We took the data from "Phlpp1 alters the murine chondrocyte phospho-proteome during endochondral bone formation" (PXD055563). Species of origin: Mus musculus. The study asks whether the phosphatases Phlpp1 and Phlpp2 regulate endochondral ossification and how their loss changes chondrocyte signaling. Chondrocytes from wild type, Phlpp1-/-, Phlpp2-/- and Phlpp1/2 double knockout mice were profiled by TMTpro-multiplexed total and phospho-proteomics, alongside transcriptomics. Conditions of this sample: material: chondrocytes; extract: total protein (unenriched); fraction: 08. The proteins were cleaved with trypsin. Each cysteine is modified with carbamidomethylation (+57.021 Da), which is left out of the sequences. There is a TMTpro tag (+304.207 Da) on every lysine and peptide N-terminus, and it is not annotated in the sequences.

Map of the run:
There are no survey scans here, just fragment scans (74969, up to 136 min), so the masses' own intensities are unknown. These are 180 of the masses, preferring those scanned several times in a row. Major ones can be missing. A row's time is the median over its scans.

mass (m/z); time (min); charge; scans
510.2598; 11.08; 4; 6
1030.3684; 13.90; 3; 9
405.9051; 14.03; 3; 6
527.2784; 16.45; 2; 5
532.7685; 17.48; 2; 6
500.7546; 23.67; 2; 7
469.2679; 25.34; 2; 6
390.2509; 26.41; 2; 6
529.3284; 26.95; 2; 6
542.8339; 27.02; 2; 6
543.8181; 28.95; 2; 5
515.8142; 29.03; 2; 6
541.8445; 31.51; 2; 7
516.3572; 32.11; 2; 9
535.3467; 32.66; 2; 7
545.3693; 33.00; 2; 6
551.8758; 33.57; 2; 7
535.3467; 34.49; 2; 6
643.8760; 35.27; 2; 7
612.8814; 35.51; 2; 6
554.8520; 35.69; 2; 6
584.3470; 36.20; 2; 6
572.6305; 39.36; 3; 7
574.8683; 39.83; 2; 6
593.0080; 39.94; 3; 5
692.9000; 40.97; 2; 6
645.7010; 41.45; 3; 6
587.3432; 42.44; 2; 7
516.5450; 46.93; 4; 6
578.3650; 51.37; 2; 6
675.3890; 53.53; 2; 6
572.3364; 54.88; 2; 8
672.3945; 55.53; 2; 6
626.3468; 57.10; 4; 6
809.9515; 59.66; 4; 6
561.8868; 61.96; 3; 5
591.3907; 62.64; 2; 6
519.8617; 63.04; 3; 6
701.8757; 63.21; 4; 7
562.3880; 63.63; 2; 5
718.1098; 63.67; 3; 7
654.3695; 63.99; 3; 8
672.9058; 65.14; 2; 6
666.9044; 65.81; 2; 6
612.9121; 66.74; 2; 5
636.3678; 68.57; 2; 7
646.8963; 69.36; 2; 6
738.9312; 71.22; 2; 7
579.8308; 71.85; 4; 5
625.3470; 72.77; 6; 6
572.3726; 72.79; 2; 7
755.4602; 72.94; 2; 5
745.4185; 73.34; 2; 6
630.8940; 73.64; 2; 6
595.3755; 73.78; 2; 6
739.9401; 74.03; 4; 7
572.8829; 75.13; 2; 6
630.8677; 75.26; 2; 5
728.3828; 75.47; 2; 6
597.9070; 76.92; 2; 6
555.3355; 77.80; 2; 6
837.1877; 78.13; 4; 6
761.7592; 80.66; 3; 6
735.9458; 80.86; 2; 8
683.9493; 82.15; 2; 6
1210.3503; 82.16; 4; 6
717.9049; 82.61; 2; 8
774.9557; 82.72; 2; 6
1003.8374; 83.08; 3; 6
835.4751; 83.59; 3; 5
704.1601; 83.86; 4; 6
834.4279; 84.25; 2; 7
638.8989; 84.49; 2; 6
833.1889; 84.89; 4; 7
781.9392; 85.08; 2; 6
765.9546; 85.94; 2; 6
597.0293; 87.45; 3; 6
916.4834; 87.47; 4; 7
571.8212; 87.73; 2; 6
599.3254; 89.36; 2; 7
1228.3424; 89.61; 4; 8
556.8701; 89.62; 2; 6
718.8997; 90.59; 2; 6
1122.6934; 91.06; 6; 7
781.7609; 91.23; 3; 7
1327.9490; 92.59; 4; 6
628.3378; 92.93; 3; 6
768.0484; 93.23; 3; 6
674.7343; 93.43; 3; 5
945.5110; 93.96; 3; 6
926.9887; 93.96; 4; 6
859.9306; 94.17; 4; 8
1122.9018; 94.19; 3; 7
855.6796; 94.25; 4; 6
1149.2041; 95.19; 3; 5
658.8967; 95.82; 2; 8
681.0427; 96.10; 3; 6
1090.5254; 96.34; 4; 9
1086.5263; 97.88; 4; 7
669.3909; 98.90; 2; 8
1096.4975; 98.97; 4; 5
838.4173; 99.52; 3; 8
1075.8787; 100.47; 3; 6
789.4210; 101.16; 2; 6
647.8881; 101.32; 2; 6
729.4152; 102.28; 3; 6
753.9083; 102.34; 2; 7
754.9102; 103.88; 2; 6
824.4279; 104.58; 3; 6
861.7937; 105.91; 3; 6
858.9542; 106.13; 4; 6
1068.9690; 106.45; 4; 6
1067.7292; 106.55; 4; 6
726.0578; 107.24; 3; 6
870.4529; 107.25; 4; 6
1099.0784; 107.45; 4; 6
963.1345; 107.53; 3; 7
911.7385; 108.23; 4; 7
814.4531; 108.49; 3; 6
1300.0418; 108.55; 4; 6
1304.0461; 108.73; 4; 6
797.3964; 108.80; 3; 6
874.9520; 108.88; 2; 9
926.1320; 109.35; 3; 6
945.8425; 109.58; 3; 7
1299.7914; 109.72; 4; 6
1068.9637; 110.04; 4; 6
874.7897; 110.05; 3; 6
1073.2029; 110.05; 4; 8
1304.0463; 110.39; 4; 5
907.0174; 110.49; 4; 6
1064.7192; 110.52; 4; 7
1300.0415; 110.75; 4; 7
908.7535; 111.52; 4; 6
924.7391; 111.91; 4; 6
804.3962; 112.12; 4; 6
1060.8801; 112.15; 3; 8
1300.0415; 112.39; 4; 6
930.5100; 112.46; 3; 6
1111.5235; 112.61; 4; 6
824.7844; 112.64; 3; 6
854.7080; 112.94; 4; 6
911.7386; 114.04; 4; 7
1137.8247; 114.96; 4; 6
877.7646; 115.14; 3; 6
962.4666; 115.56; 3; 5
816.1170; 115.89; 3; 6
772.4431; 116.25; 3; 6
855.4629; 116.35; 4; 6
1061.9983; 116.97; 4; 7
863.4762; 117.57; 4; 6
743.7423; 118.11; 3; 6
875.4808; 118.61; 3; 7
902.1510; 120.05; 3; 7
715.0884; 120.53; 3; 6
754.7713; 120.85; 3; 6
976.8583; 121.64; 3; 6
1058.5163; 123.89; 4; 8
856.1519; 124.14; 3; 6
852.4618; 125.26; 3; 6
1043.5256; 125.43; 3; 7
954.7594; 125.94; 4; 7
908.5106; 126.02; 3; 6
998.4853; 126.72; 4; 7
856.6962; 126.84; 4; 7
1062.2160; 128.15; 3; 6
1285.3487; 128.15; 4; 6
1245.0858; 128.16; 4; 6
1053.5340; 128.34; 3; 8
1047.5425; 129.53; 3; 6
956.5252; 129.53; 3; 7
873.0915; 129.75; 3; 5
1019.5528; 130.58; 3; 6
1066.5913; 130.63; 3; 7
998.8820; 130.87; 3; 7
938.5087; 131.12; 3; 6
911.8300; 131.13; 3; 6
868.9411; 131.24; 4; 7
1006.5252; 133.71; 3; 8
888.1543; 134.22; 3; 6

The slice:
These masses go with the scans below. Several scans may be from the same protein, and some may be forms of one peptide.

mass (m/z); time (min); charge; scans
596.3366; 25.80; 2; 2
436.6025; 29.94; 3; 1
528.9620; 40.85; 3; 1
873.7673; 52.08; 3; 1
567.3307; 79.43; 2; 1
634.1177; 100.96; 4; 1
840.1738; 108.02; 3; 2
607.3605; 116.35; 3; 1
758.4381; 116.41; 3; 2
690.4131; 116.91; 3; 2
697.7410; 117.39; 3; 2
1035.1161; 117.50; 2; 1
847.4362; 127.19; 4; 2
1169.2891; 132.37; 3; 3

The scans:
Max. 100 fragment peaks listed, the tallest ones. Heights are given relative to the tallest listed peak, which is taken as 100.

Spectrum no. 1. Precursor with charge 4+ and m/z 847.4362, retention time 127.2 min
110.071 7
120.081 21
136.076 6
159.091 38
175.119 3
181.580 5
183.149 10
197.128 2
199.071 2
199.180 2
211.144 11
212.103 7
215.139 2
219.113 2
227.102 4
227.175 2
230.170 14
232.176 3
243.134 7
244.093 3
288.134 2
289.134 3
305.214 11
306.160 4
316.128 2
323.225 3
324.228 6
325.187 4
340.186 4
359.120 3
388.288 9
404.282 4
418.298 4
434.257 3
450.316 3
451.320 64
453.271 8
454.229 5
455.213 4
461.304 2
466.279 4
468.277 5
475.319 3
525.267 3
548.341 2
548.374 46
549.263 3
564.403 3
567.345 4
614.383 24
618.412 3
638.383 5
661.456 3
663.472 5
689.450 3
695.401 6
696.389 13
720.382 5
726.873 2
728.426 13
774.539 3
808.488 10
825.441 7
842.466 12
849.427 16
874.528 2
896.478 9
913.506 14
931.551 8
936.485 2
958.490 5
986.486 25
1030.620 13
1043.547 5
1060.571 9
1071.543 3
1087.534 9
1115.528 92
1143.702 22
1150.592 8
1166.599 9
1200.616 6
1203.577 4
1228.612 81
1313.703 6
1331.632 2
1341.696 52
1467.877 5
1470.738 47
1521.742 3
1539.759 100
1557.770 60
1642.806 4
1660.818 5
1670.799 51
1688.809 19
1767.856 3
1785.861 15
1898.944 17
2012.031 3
First choice: ETGQEHELIESMPLLEWFANNYK
How sure: 99%
Next best: none in contention
Source protein: Eukaryotic peptide chain release factor subunit 1 (Etf1, Q8BWY3)
Fragment assignments:
110.071 immonium H
120.081 immonium F
136.076 immonium Y
159.091 immonium W
183.149 int PL-CO
199.180 int LI-CO
211.144 int PL
215.139 int EL-CO
219.113 int FA
227.175 int LI
243.134 int EL
288.134 int EW-CO
305.214 whole tag
316.128 int EW
324.228 int PLL
434.257 b1
451.320 y1
453.271 int PLLE
549.263 b7-H2O²⁺
614.383 y2
720.382 b4
726.873 b10-H2O²⁺
728.426 y3
825.441 y4-NH3
842.466 y4
849.427 b5
896.478 y5-NH3
913.506 y5
958.490 a6
986.486 b6
1043.547 y6-NH3
1060.571 y6
1071.543 y15-NH3²⁺
1087.534 a7
1115.528 b7
1200.616 a8
1228.612 b8
1313.703 a9
1341.696 b9
1470.738 b10
1539.759 b11-H2O
1557.770 b11
1660.818 a12
1670.799 b12-H2O
1688.809 b12
1767.856 b13-H2O
1785.861 b13
1898.944 b14
2012.031 b15

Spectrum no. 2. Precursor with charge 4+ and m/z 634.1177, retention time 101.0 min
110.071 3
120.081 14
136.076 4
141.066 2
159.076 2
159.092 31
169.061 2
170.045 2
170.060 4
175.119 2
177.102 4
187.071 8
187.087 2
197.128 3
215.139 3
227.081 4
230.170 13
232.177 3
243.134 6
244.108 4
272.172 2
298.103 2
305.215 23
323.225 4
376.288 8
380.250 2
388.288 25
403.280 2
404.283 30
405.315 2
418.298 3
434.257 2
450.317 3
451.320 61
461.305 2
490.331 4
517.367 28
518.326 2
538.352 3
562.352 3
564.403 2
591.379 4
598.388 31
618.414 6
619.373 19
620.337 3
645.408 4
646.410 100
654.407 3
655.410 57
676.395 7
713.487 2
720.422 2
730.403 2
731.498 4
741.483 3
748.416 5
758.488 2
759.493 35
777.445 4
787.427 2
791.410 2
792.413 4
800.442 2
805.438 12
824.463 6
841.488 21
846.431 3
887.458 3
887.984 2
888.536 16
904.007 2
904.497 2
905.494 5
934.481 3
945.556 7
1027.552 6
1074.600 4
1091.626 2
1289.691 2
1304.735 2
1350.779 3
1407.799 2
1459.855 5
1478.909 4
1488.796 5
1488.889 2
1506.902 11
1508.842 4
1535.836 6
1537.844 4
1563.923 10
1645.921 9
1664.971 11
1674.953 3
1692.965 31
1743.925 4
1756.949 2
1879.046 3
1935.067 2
First choice: VLELEGEKGEWGFK
How sure: 99%
Next best: none in contention
Source protein: COP9 signalosome complex subunit 2 (Cops2, P61202)
Fragment assignments:
120.081 immonium F
159.076 int EG-CO
159.092 immonium W
169.061 int EG-H2O
187.071 int EG
215.139 int LE-CO
243.134 int LE
244.108 int WG
305.215 whole tag
376.288 a1
404.283 b1
451.320 y1
490.331 int KG
517.367 b2
562.352 int EK
598.388 y2
618.414 a3
619.373 int GEK
646.410 b3
655.410 y3
676.395 int GEKG
731.498 a4
741.483 b4-H2O
748.416 int EGEK
759.493 b4
824.463 y4-NH3
841.488 y4
887.984 y10²⁺
888.536 b5
945.556 b6
1027.552 y6
1074.600 b7
1459.855 y7
1478.909 a8
1488.889 b8-H2O
1506.902 b8
1563.923 b9
1645.921 y9
1664.971 a10
1674.953 b10-H2O
1692.965 b10
1756.949 y10-H2O
1879.046 b11

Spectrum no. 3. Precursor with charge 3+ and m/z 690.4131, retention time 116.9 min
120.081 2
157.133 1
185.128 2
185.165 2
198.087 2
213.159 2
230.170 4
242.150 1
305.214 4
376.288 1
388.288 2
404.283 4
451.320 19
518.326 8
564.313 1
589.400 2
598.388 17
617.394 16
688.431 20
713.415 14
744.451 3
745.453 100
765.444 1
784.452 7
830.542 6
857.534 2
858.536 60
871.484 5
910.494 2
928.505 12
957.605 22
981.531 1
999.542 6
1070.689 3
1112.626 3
First choice: VNVAGLVLAGSADFK
How sure: 99%
Next best: none in contention
Source protein: Eukaryotic peptide chain release factor subunit 1 (Etf1, Q8BWY3)
Fragment assignments:
120.081 immonium F
157.133 int LA-CO
185.128 int LA
185.165 int LV-CO
213.159 int LV
242.150 int AGL
305.214 whole tag
376.288 a1
404.283 b1
451.320 y1
518.326 b2
589.400 a3
598.388 y2
617.394 b3
688.431 b4
713.415 y3
745.453 b5
784.452 y4
830.542 a6
858.536 b6
871.484 y5
910.494 y6-H2O
928.505 y6
957.605 b7
981.531 y7-H2O
999.542 y7
1070.689 b8
1112.626 y8

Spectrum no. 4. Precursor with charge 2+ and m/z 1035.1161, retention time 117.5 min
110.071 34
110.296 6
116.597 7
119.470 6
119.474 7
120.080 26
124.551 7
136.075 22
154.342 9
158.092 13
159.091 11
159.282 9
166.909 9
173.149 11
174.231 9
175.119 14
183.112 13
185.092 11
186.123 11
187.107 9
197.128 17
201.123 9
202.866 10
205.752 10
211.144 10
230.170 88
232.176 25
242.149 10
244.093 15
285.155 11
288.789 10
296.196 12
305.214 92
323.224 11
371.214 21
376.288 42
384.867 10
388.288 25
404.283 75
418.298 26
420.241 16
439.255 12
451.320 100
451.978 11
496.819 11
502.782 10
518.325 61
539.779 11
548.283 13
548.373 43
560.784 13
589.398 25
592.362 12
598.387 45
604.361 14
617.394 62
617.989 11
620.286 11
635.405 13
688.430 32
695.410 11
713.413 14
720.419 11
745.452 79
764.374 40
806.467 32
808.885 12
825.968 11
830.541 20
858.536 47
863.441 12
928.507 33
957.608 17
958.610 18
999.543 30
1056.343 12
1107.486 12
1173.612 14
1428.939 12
Same neutral mass as scan 3, in a different charge state. Recurring here: that scan's b5, b6, b7, y1, y2, y3, y6 and y7.
First choice: VNVAGLVLAGSADFK
How sure: 99%
Next best: none in contention
Source protein: Eukaryotic peptide chain release factor subunit 1 (Etf1, Q8BWY3)
Fragment assignments:
120.080 immonium F
242.149 int AGL
285.155 int NVA
305.214 whole tag
376.288 a1
404.283 b1
451.320 y1
518.325 b2
589.398 a3
598.387 y2
617.394 b3
688.430 b4
695.410 y3-H2O
713.413 y3
745.452 b5
830.541 a6
858.536 b6
928.507 y6
957.608 b7
958.610 b7 isotope
999.543 y7

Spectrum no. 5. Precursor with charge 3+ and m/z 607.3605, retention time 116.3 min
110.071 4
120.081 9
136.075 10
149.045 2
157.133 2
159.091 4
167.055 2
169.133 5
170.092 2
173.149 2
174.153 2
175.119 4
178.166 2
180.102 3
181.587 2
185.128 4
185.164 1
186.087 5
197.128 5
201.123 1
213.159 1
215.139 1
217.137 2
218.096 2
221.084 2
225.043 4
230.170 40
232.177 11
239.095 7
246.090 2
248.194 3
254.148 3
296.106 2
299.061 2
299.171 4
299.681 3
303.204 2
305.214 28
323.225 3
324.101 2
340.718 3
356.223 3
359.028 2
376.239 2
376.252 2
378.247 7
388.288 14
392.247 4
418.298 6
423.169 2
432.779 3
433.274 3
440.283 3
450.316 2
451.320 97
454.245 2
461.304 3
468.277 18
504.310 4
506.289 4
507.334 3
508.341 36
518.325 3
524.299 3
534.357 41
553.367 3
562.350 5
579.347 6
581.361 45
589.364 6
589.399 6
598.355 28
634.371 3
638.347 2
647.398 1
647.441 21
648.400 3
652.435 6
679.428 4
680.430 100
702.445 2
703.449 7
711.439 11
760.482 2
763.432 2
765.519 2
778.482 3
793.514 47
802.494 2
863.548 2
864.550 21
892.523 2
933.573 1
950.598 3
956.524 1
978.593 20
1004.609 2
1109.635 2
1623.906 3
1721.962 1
First choice: YLVLANMLM[Oxidation]K
How sure: 99%
Next best: none in contention
Source protein: COP9 signalosome complex subunit 2 (Cops2, P61202)
Fragment assignments:
136.075 immonium Y
157.133 int LA-CO
185.128 int LA
185.164 int LV-CO
186.087 int AN
213.159 int LV
218.096 int NM-CO
246.090 int NM
299.171 int LAN
299.681 y2²⁺
305.214 whole tag
356.223 y3²⁺
440.283 a1
451.320 y1
468.277 b1
534.357 y2-CH4SO
553.367 a2
581.361 b2
598.355 y2
647.441 y3-CH4SO
652.435 a3
680.430 b3
711.439 y3
765.519 a4
778.482 y4-CH4SO
793.514 b4
864.550 b5
892.523 y5-CH4SO
950.598 a6
956.524 y5
978.593 b6
1109.635 b7

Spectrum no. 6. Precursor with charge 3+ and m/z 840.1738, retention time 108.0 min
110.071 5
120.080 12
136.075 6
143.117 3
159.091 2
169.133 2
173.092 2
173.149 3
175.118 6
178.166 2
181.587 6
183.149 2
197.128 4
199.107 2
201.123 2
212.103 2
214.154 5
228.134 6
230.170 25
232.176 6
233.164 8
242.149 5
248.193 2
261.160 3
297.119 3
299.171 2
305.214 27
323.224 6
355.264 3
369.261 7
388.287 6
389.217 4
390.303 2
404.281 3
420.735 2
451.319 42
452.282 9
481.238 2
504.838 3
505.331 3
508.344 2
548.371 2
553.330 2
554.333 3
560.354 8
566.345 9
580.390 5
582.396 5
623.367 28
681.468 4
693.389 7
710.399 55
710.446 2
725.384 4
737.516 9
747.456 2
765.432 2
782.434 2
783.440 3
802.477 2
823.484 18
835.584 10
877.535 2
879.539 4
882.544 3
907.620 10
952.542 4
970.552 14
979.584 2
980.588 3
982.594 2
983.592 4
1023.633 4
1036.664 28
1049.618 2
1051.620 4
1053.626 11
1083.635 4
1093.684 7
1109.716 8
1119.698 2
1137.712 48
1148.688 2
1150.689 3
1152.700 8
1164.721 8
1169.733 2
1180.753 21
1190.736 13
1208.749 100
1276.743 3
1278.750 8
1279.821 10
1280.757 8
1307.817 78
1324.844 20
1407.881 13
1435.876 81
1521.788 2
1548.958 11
First choice: KVAETAVQLFISGDK
How sure: 99%
Next best: none in contention
Source protein: Eukaryotic peptide chain release factor subunit 1 (Etf1, Q8BWY3)
Fragment assignments:
120.080 immonium F
173.092 int TA
201.123 int IS
214.154 int QL-CO
228.134 int VQ
233.164 int LF-CO
242.149 int QL
261.160 int LF
299.171 int AVQ
305.214 whole tag
369.261 b1²⁺
389.217 int QLF
451.319 y1
560.354 b5-H2O²⁺
566.345 y2
623.367 y3
710.399 y4
737.516 b1
823.484 y5
907.620 b3
952.542 y6-H2O
970.552 y6
1036.664 b4
1083.635 y7
1109.716 a5
1119.698 b5-H2O
1137.712 b5
1180.753 a6
1190.736 b6-H2O
1208.749 b6
1279.821 a7
1307.817 b7
1407.881 a8
1435.876 b8
1548.958 b9

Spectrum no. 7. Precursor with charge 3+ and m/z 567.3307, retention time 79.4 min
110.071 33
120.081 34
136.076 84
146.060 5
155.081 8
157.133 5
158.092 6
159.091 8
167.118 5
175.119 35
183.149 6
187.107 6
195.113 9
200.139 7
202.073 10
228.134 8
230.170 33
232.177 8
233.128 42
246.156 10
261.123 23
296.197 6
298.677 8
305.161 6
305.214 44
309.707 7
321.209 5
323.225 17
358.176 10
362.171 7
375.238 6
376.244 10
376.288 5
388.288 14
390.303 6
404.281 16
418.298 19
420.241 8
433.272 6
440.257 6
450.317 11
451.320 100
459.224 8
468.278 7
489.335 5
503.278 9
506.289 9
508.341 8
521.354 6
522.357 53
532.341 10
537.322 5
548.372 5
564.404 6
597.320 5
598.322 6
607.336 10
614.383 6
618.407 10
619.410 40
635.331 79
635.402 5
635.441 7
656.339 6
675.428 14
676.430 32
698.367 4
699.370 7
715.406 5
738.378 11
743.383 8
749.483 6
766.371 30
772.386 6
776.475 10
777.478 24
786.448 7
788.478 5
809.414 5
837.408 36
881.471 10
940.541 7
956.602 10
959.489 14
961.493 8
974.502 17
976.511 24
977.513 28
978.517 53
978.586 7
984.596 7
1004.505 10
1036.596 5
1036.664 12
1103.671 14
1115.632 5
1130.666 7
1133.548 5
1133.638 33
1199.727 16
First choice: SNEMAINLAK selected as M+1
How sure: 99%
Next best: none in contention
Source protein: tRNA (guanine(27)-N(2))-dimethyltransferase (Trmt1l, A2RSY6)
Fragment assignments:
305.214 whole tag
309.707 y3-NH3²⁺
451.320 y1
506.289 b2
522.357 y2
607.336 a3
635.331 b3
635.441 y3
738.378 a4
749.483 y4
766.371 b4
809.414 a5
837.408 b5

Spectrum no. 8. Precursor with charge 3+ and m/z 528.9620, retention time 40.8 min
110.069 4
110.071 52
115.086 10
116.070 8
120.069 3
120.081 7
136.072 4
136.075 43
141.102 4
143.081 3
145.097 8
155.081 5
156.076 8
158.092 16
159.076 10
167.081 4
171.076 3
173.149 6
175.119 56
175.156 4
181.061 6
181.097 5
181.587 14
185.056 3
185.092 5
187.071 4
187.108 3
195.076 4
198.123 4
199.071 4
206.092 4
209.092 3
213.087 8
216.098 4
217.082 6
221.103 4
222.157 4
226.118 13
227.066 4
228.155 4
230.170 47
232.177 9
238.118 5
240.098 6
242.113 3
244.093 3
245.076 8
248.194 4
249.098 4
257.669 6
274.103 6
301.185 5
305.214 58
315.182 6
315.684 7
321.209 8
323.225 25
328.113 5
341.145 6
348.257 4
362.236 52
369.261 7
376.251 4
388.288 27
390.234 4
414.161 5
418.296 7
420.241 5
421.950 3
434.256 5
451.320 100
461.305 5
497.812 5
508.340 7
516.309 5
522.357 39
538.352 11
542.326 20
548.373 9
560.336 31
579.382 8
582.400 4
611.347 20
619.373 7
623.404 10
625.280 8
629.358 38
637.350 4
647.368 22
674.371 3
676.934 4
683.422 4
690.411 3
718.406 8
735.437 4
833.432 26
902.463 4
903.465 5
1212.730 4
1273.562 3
First choice: GPTSADETAK
How sure: 99%
Next best: none in contention
Source protein: tRNA (guanine(27)-N(2))-dimethyltransferase (Trmt1l, A2RSY6)
Fragment assignments:
274.103 int SAD
305.214 whole tag
362.236 b1
451.320 y1
522.357 y2
542.326 b3-H2O
560.336 b3
619.373 a4
623.404 y3
629.358 b4-H2O
647.368 b4
690.411 a5
718.406 b5
833.432 b6

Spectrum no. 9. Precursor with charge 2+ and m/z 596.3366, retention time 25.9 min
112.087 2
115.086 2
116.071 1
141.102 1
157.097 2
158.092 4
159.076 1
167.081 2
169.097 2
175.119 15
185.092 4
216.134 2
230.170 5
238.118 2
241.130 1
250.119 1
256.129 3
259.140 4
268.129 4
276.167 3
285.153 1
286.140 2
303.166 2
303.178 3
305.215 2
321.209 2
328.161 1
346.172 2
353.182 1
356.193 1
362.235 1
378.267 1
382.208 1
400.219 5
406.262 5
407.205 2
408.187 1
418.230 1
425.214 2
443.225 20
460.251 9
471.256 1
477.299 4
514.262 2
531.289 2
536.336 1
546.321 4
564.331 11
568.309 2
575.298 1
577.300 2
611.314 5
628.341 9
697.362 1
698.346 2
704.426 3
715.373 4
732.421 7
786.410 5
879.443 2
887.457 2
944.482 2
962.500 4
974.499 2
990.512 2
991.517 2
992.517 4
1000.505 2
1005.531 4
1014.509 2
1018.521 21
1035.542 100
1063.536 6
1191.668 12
First choice: TASPAPSTR
How sure: 99%
Next best: none in contention
Source protein: PDZ and LIM domain protein 1 (Pdlim1, O70400)
Fragment assignments:
112.087 immonium R-NH3
158.092 y1-NH3
175.119 y1
238.118 int ASP-H2O
256.129 int ASP
259.140 y2-NH3
268.129 int PST-H2O
276.167 y2
286.140 int PST
305.215 whole tag
346.172 y3-NH3
353.182 int SPAP
378.267 a1
406.262 b1
443.225 y4-NH3
460.251 y4
477.299 b2
514.262 y5-NH3
531.289 y5
536.336 a3
546.321 b3-H2O
564.331 b3
611.314 y6-NH3
628.341 y6
697.362 y7-H2O
698.346 y7-NH3
704.426 a5
715.373 y7
732.421 b5
786.410 y8
1191.668 precursor

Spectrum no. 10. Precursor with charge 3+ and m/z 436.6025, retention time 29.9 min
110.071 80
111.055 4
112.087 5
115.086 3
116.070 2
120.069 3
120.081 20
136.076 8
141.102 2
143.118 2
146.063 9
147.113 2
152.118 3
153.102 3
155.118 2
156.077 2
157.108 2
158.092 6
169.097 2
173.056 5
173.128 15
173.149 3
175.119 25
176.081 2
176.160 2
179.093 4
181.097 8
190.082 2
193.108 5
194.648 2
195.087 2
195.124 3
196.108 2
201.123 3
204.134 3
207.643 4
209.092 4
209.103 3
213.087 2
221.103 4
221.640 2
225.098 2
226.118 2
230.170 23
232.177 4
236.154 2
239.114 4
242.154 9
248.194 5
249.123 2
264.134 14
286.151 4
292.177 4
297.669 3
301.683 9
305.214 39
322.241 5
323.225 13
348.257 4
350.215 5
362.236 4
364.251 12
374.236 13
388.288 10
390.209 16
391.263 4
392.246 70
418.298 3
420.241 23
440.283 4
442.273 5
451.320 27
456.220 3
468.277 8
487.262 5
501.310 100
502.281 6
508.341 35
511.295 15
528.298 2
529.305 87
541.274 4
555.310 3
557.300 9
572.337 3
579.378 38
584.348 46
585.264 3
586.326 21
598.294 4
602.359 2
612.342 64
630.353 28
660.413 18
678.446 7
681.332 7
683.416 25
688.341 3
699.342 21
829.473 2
First choice: SHTVAGK
How sure: 99%
Next best: none in contention
Source protein: Zinc transporter ZIP6 (Slc39a6, Q8C145)
Fragment assignments:
110.071 immonium H
173.128 int TV-CO
201.123 int TV
221.103 int HT-H2O
239.114 int HT
305.214 whole tag
364.251 a1
392.246 b1
420.241 b6-H2O²⁺
451.320 y1
501.310 a2
508.341 y2
511.295 b2-H2O
529.305 b2
579.378 y3
602.359 a3
612.342 b3-H2O
630.353 b3
678.446 y4

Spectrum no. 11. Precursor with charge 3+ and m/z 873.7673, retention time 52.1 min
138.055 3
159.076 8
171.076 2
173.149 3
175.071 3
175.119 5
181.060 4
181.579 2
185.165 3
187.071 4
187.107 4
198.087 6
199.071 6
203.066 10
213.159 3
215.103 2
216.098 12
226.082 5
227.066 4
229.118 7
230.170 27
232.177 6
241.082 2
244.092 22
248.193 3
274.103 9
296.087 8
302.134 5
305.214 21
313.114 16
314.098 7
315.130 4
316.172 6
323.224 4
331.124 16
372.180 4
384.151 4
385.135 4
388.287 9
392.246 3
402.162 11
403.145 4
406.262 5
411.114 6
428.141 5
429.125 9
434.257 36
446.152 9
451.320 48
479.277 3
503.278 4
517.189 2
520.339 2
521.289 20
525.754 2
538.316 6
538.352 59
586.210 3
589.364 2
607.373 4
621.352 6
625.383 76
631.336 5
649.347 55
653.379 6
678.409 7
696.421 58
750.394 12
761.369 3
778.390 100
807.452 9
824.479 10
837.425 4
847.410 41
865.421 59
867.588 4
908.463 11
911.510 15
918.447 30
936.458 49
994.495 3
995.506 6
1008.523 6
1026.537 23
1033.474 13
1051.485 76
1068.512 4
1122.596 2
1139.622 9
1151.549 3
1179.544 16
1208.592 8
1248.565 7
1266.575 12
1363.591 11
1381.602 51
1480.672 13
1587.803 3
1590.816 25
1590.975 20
First choice: ESQESADQSDVIDSQASSK
How sure: 99%
Next best: none in contention
Source protein: Osteopontin (Spp1, P10923)
Fragment assignments:
159.076 int SA
175.071 int SS
185.165 int VI-CO
187.071 int AD
187.107 int DV-CO
198.087 int SQ-H2O
203.066 int SD
213.159 int VI
215.103 int DV
216.098 int SQ
229.118 int ID
244.092 int DQ
274.103 int SAD
302.134 int SDV
305.214 whole tag
313.114 int DQS-H2O
315.130 int ADQ
331.124 int DQS
402.162 int SADQ
403.145 int ESAD
406.262 a1
434.257 b1
446.152 int DQSD
451.320 y1
503.278 b2-H2O
520.339 y2-H2O
521.289 b2
538.352 y2
607.373 y3-H2O
621.352 a3
625.383 y3
631.336 b3-H2O
649.347 b3
678.409 y4-H2O
696.421 y4
750.394 a4
761.369 b4-NH3
778.390 b4
807.452 y5-NH3
824.479 y5
837.425 a5
847.410 b5-H2O
865.421 b5
908.463 a6
911.510 y6
918.447 b6-H2O
936.458 b6
1008.523 y7-H2O
1026.537 y7
1033.474 b7-H2O
1051.485 b7
1122.596 y8-NH3
1139.622 y8
1151.549 a8
1179.544 b8
1248.565 b9-H2O
1266.575 b9
1363.591 b10-H2O
1381.602 b10
1480.672 b11

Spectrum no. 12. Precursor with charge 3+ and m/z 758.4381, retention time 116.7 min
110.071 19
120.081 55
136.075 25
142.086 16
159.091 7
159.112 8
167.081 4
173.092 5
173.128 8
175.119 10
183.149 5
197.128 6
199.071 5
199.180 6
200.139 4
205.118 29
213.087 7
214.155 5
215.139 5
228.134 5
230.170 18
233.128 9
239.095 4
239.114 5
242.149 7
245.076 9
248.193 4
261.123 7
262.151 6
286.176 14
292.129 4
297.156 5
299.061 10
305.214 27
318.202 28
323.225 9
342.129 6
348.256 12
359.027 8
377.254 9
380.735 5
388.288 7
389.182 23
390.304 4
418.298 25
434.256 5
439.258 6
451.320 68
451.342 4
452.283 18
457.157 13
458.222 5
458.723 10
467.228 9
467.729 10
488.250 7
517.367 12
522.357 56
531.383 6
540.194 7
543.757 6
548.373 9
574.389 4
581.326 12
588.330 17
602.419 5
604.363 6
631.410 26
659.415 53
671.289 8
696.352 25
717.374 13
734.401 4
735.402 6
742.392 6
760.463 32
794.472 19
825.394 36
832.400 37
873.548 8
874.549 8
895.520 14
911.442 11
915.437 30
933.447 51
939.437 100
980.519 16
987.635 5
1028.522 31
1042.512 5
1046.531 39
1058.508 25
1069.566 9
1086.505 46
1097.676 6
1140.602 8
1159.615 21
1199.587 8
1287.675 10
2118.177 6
First choice: APDEDTLIQLLTHAK
How sure: 99%
Next best: none in contention
Source protein: Peptidyl-tRNA hydrolase 2, mitochondrial (Ptrh2, Q8R2Y8)
Fragment assignments:
110.071 immonium H
305.214 whole tag
342.129 int PDE
348.256 a1
380.735 y4²⁺
451.320 y1
457.157 int PDED
522.357 y2
588.330 b3
659.415 y3
671.289 int PDEDTL
717.374 b4
760.463 y4
832.400 b5
873.548 y5
874.549 y5 isotope
915.437 b6-H2O
933.447 b6
1028.522 b7-H2O
1046.531 b7
1159.615 b8
1287.675 b9

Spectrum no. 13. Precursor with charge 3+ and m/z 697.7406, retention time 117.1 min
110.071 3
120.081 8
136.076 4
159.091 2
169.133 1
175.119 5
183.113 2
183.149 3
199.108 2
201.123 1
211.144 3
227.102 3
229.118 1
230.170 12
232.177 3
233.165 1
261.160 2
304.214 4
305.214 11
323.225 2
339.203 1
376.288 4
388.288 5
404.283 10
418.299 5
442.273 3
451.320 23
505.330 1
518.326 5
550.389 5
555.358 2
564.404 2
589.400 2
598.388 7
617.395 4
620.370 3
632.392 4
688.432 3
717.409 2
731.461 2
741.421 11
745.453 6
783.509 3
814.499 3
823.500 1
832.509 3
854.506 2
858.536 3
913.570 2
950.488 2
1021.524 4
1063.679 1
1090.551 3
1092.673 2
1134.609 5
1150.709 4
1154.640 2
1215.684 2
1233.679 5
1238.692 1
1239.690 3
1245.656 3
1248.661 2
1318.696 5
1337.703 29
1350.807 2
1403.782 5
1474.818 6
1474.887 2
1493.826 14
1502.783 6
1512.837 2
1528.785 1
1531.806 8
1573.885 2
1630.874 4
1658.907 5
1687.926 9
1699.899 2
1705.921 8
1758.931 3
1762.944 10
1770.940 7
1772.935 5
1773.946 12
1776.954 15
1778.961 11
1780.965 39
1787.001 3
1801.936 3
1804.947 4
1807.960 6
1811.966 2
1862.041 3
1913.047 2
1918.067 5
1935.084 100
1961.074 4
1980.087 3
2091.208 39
Against scan 4, this peptide measures about 21.98 Da heavier. The peaks in common include that scan's b1, b2, b3, b4, b5, b6, y1 and y2. Moved by the same mass: scan 4's y6 to 950.488, y7 to 1021.524.
First choice: VNVAGLVLAGSADFK + a sodium ion in place of a proton (+21.982 Da) (site open)
How sure: 90%
Next best: none in contention
Source protein: Eukaryotic peptide chain release factor subunit 1 (Etf1, Q8BWY3)
Fragment assignments:
120.081 immonium F
305.214 whole tag
376.288 a1
404.283 b1
451.320 y1
518.326 b2
589.400 a3
598.388 y2
617.395 b3
688.432 b4
745.453 b5
858.536 b6
950.488 y6
1021.524 y7
1134.609 y8
1233.679 y9
1403.782 y11
1474.818 y12
1493.826 b13
1573.885 y13
1687.926 y14
2091.208 precursor

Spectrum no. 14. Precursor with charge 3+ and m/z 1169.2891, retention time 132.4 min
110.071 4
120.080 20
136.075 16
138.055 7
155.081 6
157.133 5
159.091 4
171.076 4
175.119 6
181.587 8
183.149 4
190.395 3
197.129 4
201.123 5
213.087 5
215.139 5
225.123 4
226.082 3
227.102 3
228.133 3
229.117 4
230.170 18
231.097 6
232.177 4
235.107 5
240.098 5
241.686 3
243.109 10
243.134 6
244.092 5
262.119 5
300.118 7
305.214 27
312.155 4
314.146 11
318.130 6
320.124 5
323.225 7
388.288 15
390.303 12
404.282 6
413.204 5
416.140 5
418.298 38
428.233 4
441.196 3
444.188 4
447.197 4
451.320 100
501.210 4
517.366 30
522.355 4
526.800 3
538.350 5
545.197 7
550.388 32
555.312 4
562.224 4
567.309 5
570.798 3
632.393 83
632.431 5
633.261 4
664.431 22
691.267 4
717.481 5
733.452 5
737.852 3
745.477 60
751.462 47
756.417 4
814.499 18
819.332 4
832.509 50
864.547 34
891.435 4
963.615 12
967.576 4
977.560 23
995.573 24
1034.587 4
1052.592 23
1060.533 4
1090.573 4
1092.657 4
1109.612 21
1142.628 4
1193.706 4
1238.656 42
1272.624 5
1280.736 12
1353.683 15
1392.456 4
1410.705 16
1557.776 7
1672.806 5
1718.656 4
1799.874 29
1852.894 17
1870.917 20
First choice: LVDISYGGEN[Deamidated]GFNQAIELSTEVLSNVK
How sure: 99%
Next best: none in contention
Source protein: Eukaryotic peptide chain release factor subunit 1 (Etf1, Q8BWY3)
Fragment assignments:
120.080 immonium F
136.075 immonium Y
201.123 int IS
213.087 int TE-H2O
215.139 int IE-CO
225.123 int IE-H2O
226.082 int GGE-H2O
229.117 int DI
231.097 int TE
243.109 int NQ
243.134 int IE
244.092 int GGE
262.119 int FN
300.118 int STE-H2O
305.214 whole tag
314.146 int NQA
318.130 int STE
320.124 int N[Deamidated]GF
390.303 a1
418.298 b1
447.197 int GFNQ
451.320 y1
517.366 b2
550.388 y2
632.393 b3
664.431 y3
717.481 a4
733.452 y4-H2O
745.477 b4
751.462 y4
814.499 b5-H2O
832.509 b5
864.547 y5
963.615 y6
967.576 a6
977.560 b6-H2O
995.573 b6
1034.587 b7-H2O
1052.592 b7
1092.657 y7
1109.612 b8
1193.706 y8
1238.656 b9
1280.736 y9
1353.683 b10
1410.705 b11
1557.776 b12
1799.874 b14
1852.894 b15-H2O
1870.917 b15

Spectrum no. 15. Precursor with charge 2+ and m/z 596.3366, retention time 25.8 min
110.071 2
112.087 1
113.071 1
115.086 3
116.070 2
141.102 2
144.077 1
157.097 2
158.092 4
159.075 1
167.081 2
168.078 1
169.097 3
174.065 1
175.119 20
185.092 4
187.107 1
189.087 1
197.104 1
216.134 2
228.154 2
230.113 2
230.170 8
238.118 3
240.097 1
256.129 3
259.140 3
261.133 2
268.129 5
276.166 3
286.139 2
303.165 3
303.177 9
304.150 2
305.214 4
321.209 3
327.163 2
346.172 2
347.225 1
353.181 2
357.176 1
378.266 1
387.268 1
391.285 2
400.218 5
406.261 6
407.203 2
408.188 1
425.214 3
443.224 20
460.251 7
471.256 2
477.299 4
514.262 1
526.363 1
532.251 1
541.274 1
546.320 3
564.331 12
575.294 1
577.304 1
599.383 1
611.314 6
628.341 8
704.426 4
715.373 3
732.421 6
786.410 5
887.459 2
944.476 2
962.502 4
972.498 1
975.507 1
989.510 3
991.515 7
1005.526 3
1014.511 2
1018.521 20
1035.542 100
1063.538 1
The same precursor as scan 9 and at about the same time. Shared peaks include that scan's b3, b5, y1, y2, y4, y6, y7 and y8.
First choice: TASPAPSTR
How sure: 99%
Next best: none in contention
Source protein: PDZ and LIM domain protein 1 (Pdlim1, O70400)
Fragment assignments:
112.087 immonium R-NH3
158.092 y1-NH3
175.119 y1
238.118 int ASP-H2O
256.129 int ASP
259.140 y2-NH3
268.129 int PST-H2O
276.166 y2
286.139 int PST
305.214 whole tag
346.172 y3-NH3
353.181 int SPAP
357.176 int APST
378.266 a1
406.261 b1
443.224 y4-NH3
460.251 y4
477.299 b2
514.262 y5-NH3
546.320 b3-H2O
564.331 b3
611.314 y6-NH3
628.341 y6
704.426 a5
715.373 y7
732.421 b5
786.410 y8

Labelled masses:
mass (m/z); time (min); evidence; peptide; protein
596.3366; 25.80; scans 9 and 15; TASPAPSTR; Pdlim1
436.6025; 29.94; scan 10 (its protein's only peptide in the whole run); SHTVAGK; Slc39a6 (rests on one peptide)
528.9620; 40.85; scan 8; GPTSADETAK; Trmt1l
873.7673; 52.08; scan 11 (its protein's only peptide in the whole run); ESQESADQSDVIDSQASSK; Spp1 (rests on one peptide)
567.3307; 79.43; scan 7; SNEMAINLAK selected as M+1; Trmt1l
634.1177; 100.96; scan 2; VLELEGEKGEWGFK; Cops2
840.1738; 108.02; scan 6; KVAETAVQLFISGDK; Etf1
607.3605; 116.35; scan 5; YLVLANMLM[Oxidation]K; Cops2
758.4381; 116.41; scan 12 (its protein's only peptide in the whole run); APDEDTLIQLLTHAK; Ptrh2 (rests on one peptide)
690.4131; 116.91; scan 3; VNVAGLVLAGSADFK; Etf1
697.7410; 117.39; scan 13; VNVAGLVLAGSADFK and a sodium ion in place of a proton (+21.982 Da), position not fixed by the fragments; Etf1
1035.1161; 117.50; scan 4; VNVAGLVLAGSADFK; Etf1
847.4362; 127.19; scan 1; ETGQEHELIESMPLLEWFANNYK; Etf1
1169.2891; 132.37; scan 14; LVDISYGGEN[Deamidated]GFNQAIELSTEVLSNVK; Etf1

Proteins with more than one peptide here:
- Scans 1, 3, 4, 6, 13 and 14: 4 peptides of Eukaryotic peptide chain release factor subunit 1 (Etf1, Q8BWY3). These scans cover residues 204-233, 253-279 and 361-383 of its 437 residues.
- Scans 2 and 5: 2 peptides of COP9 signalosome complex subunit 2 (Cops2, P61202). These scans cover residues 57-70 and 279-288 of its 443 residues.
- Scans 7 and 8: 2 peptides of tRNA (guanine(27)-N(2))-dimethyltransferase (Trmt1l, A2RSY6). These scans cover residues 466-475 and 607-616 of its 728 residues.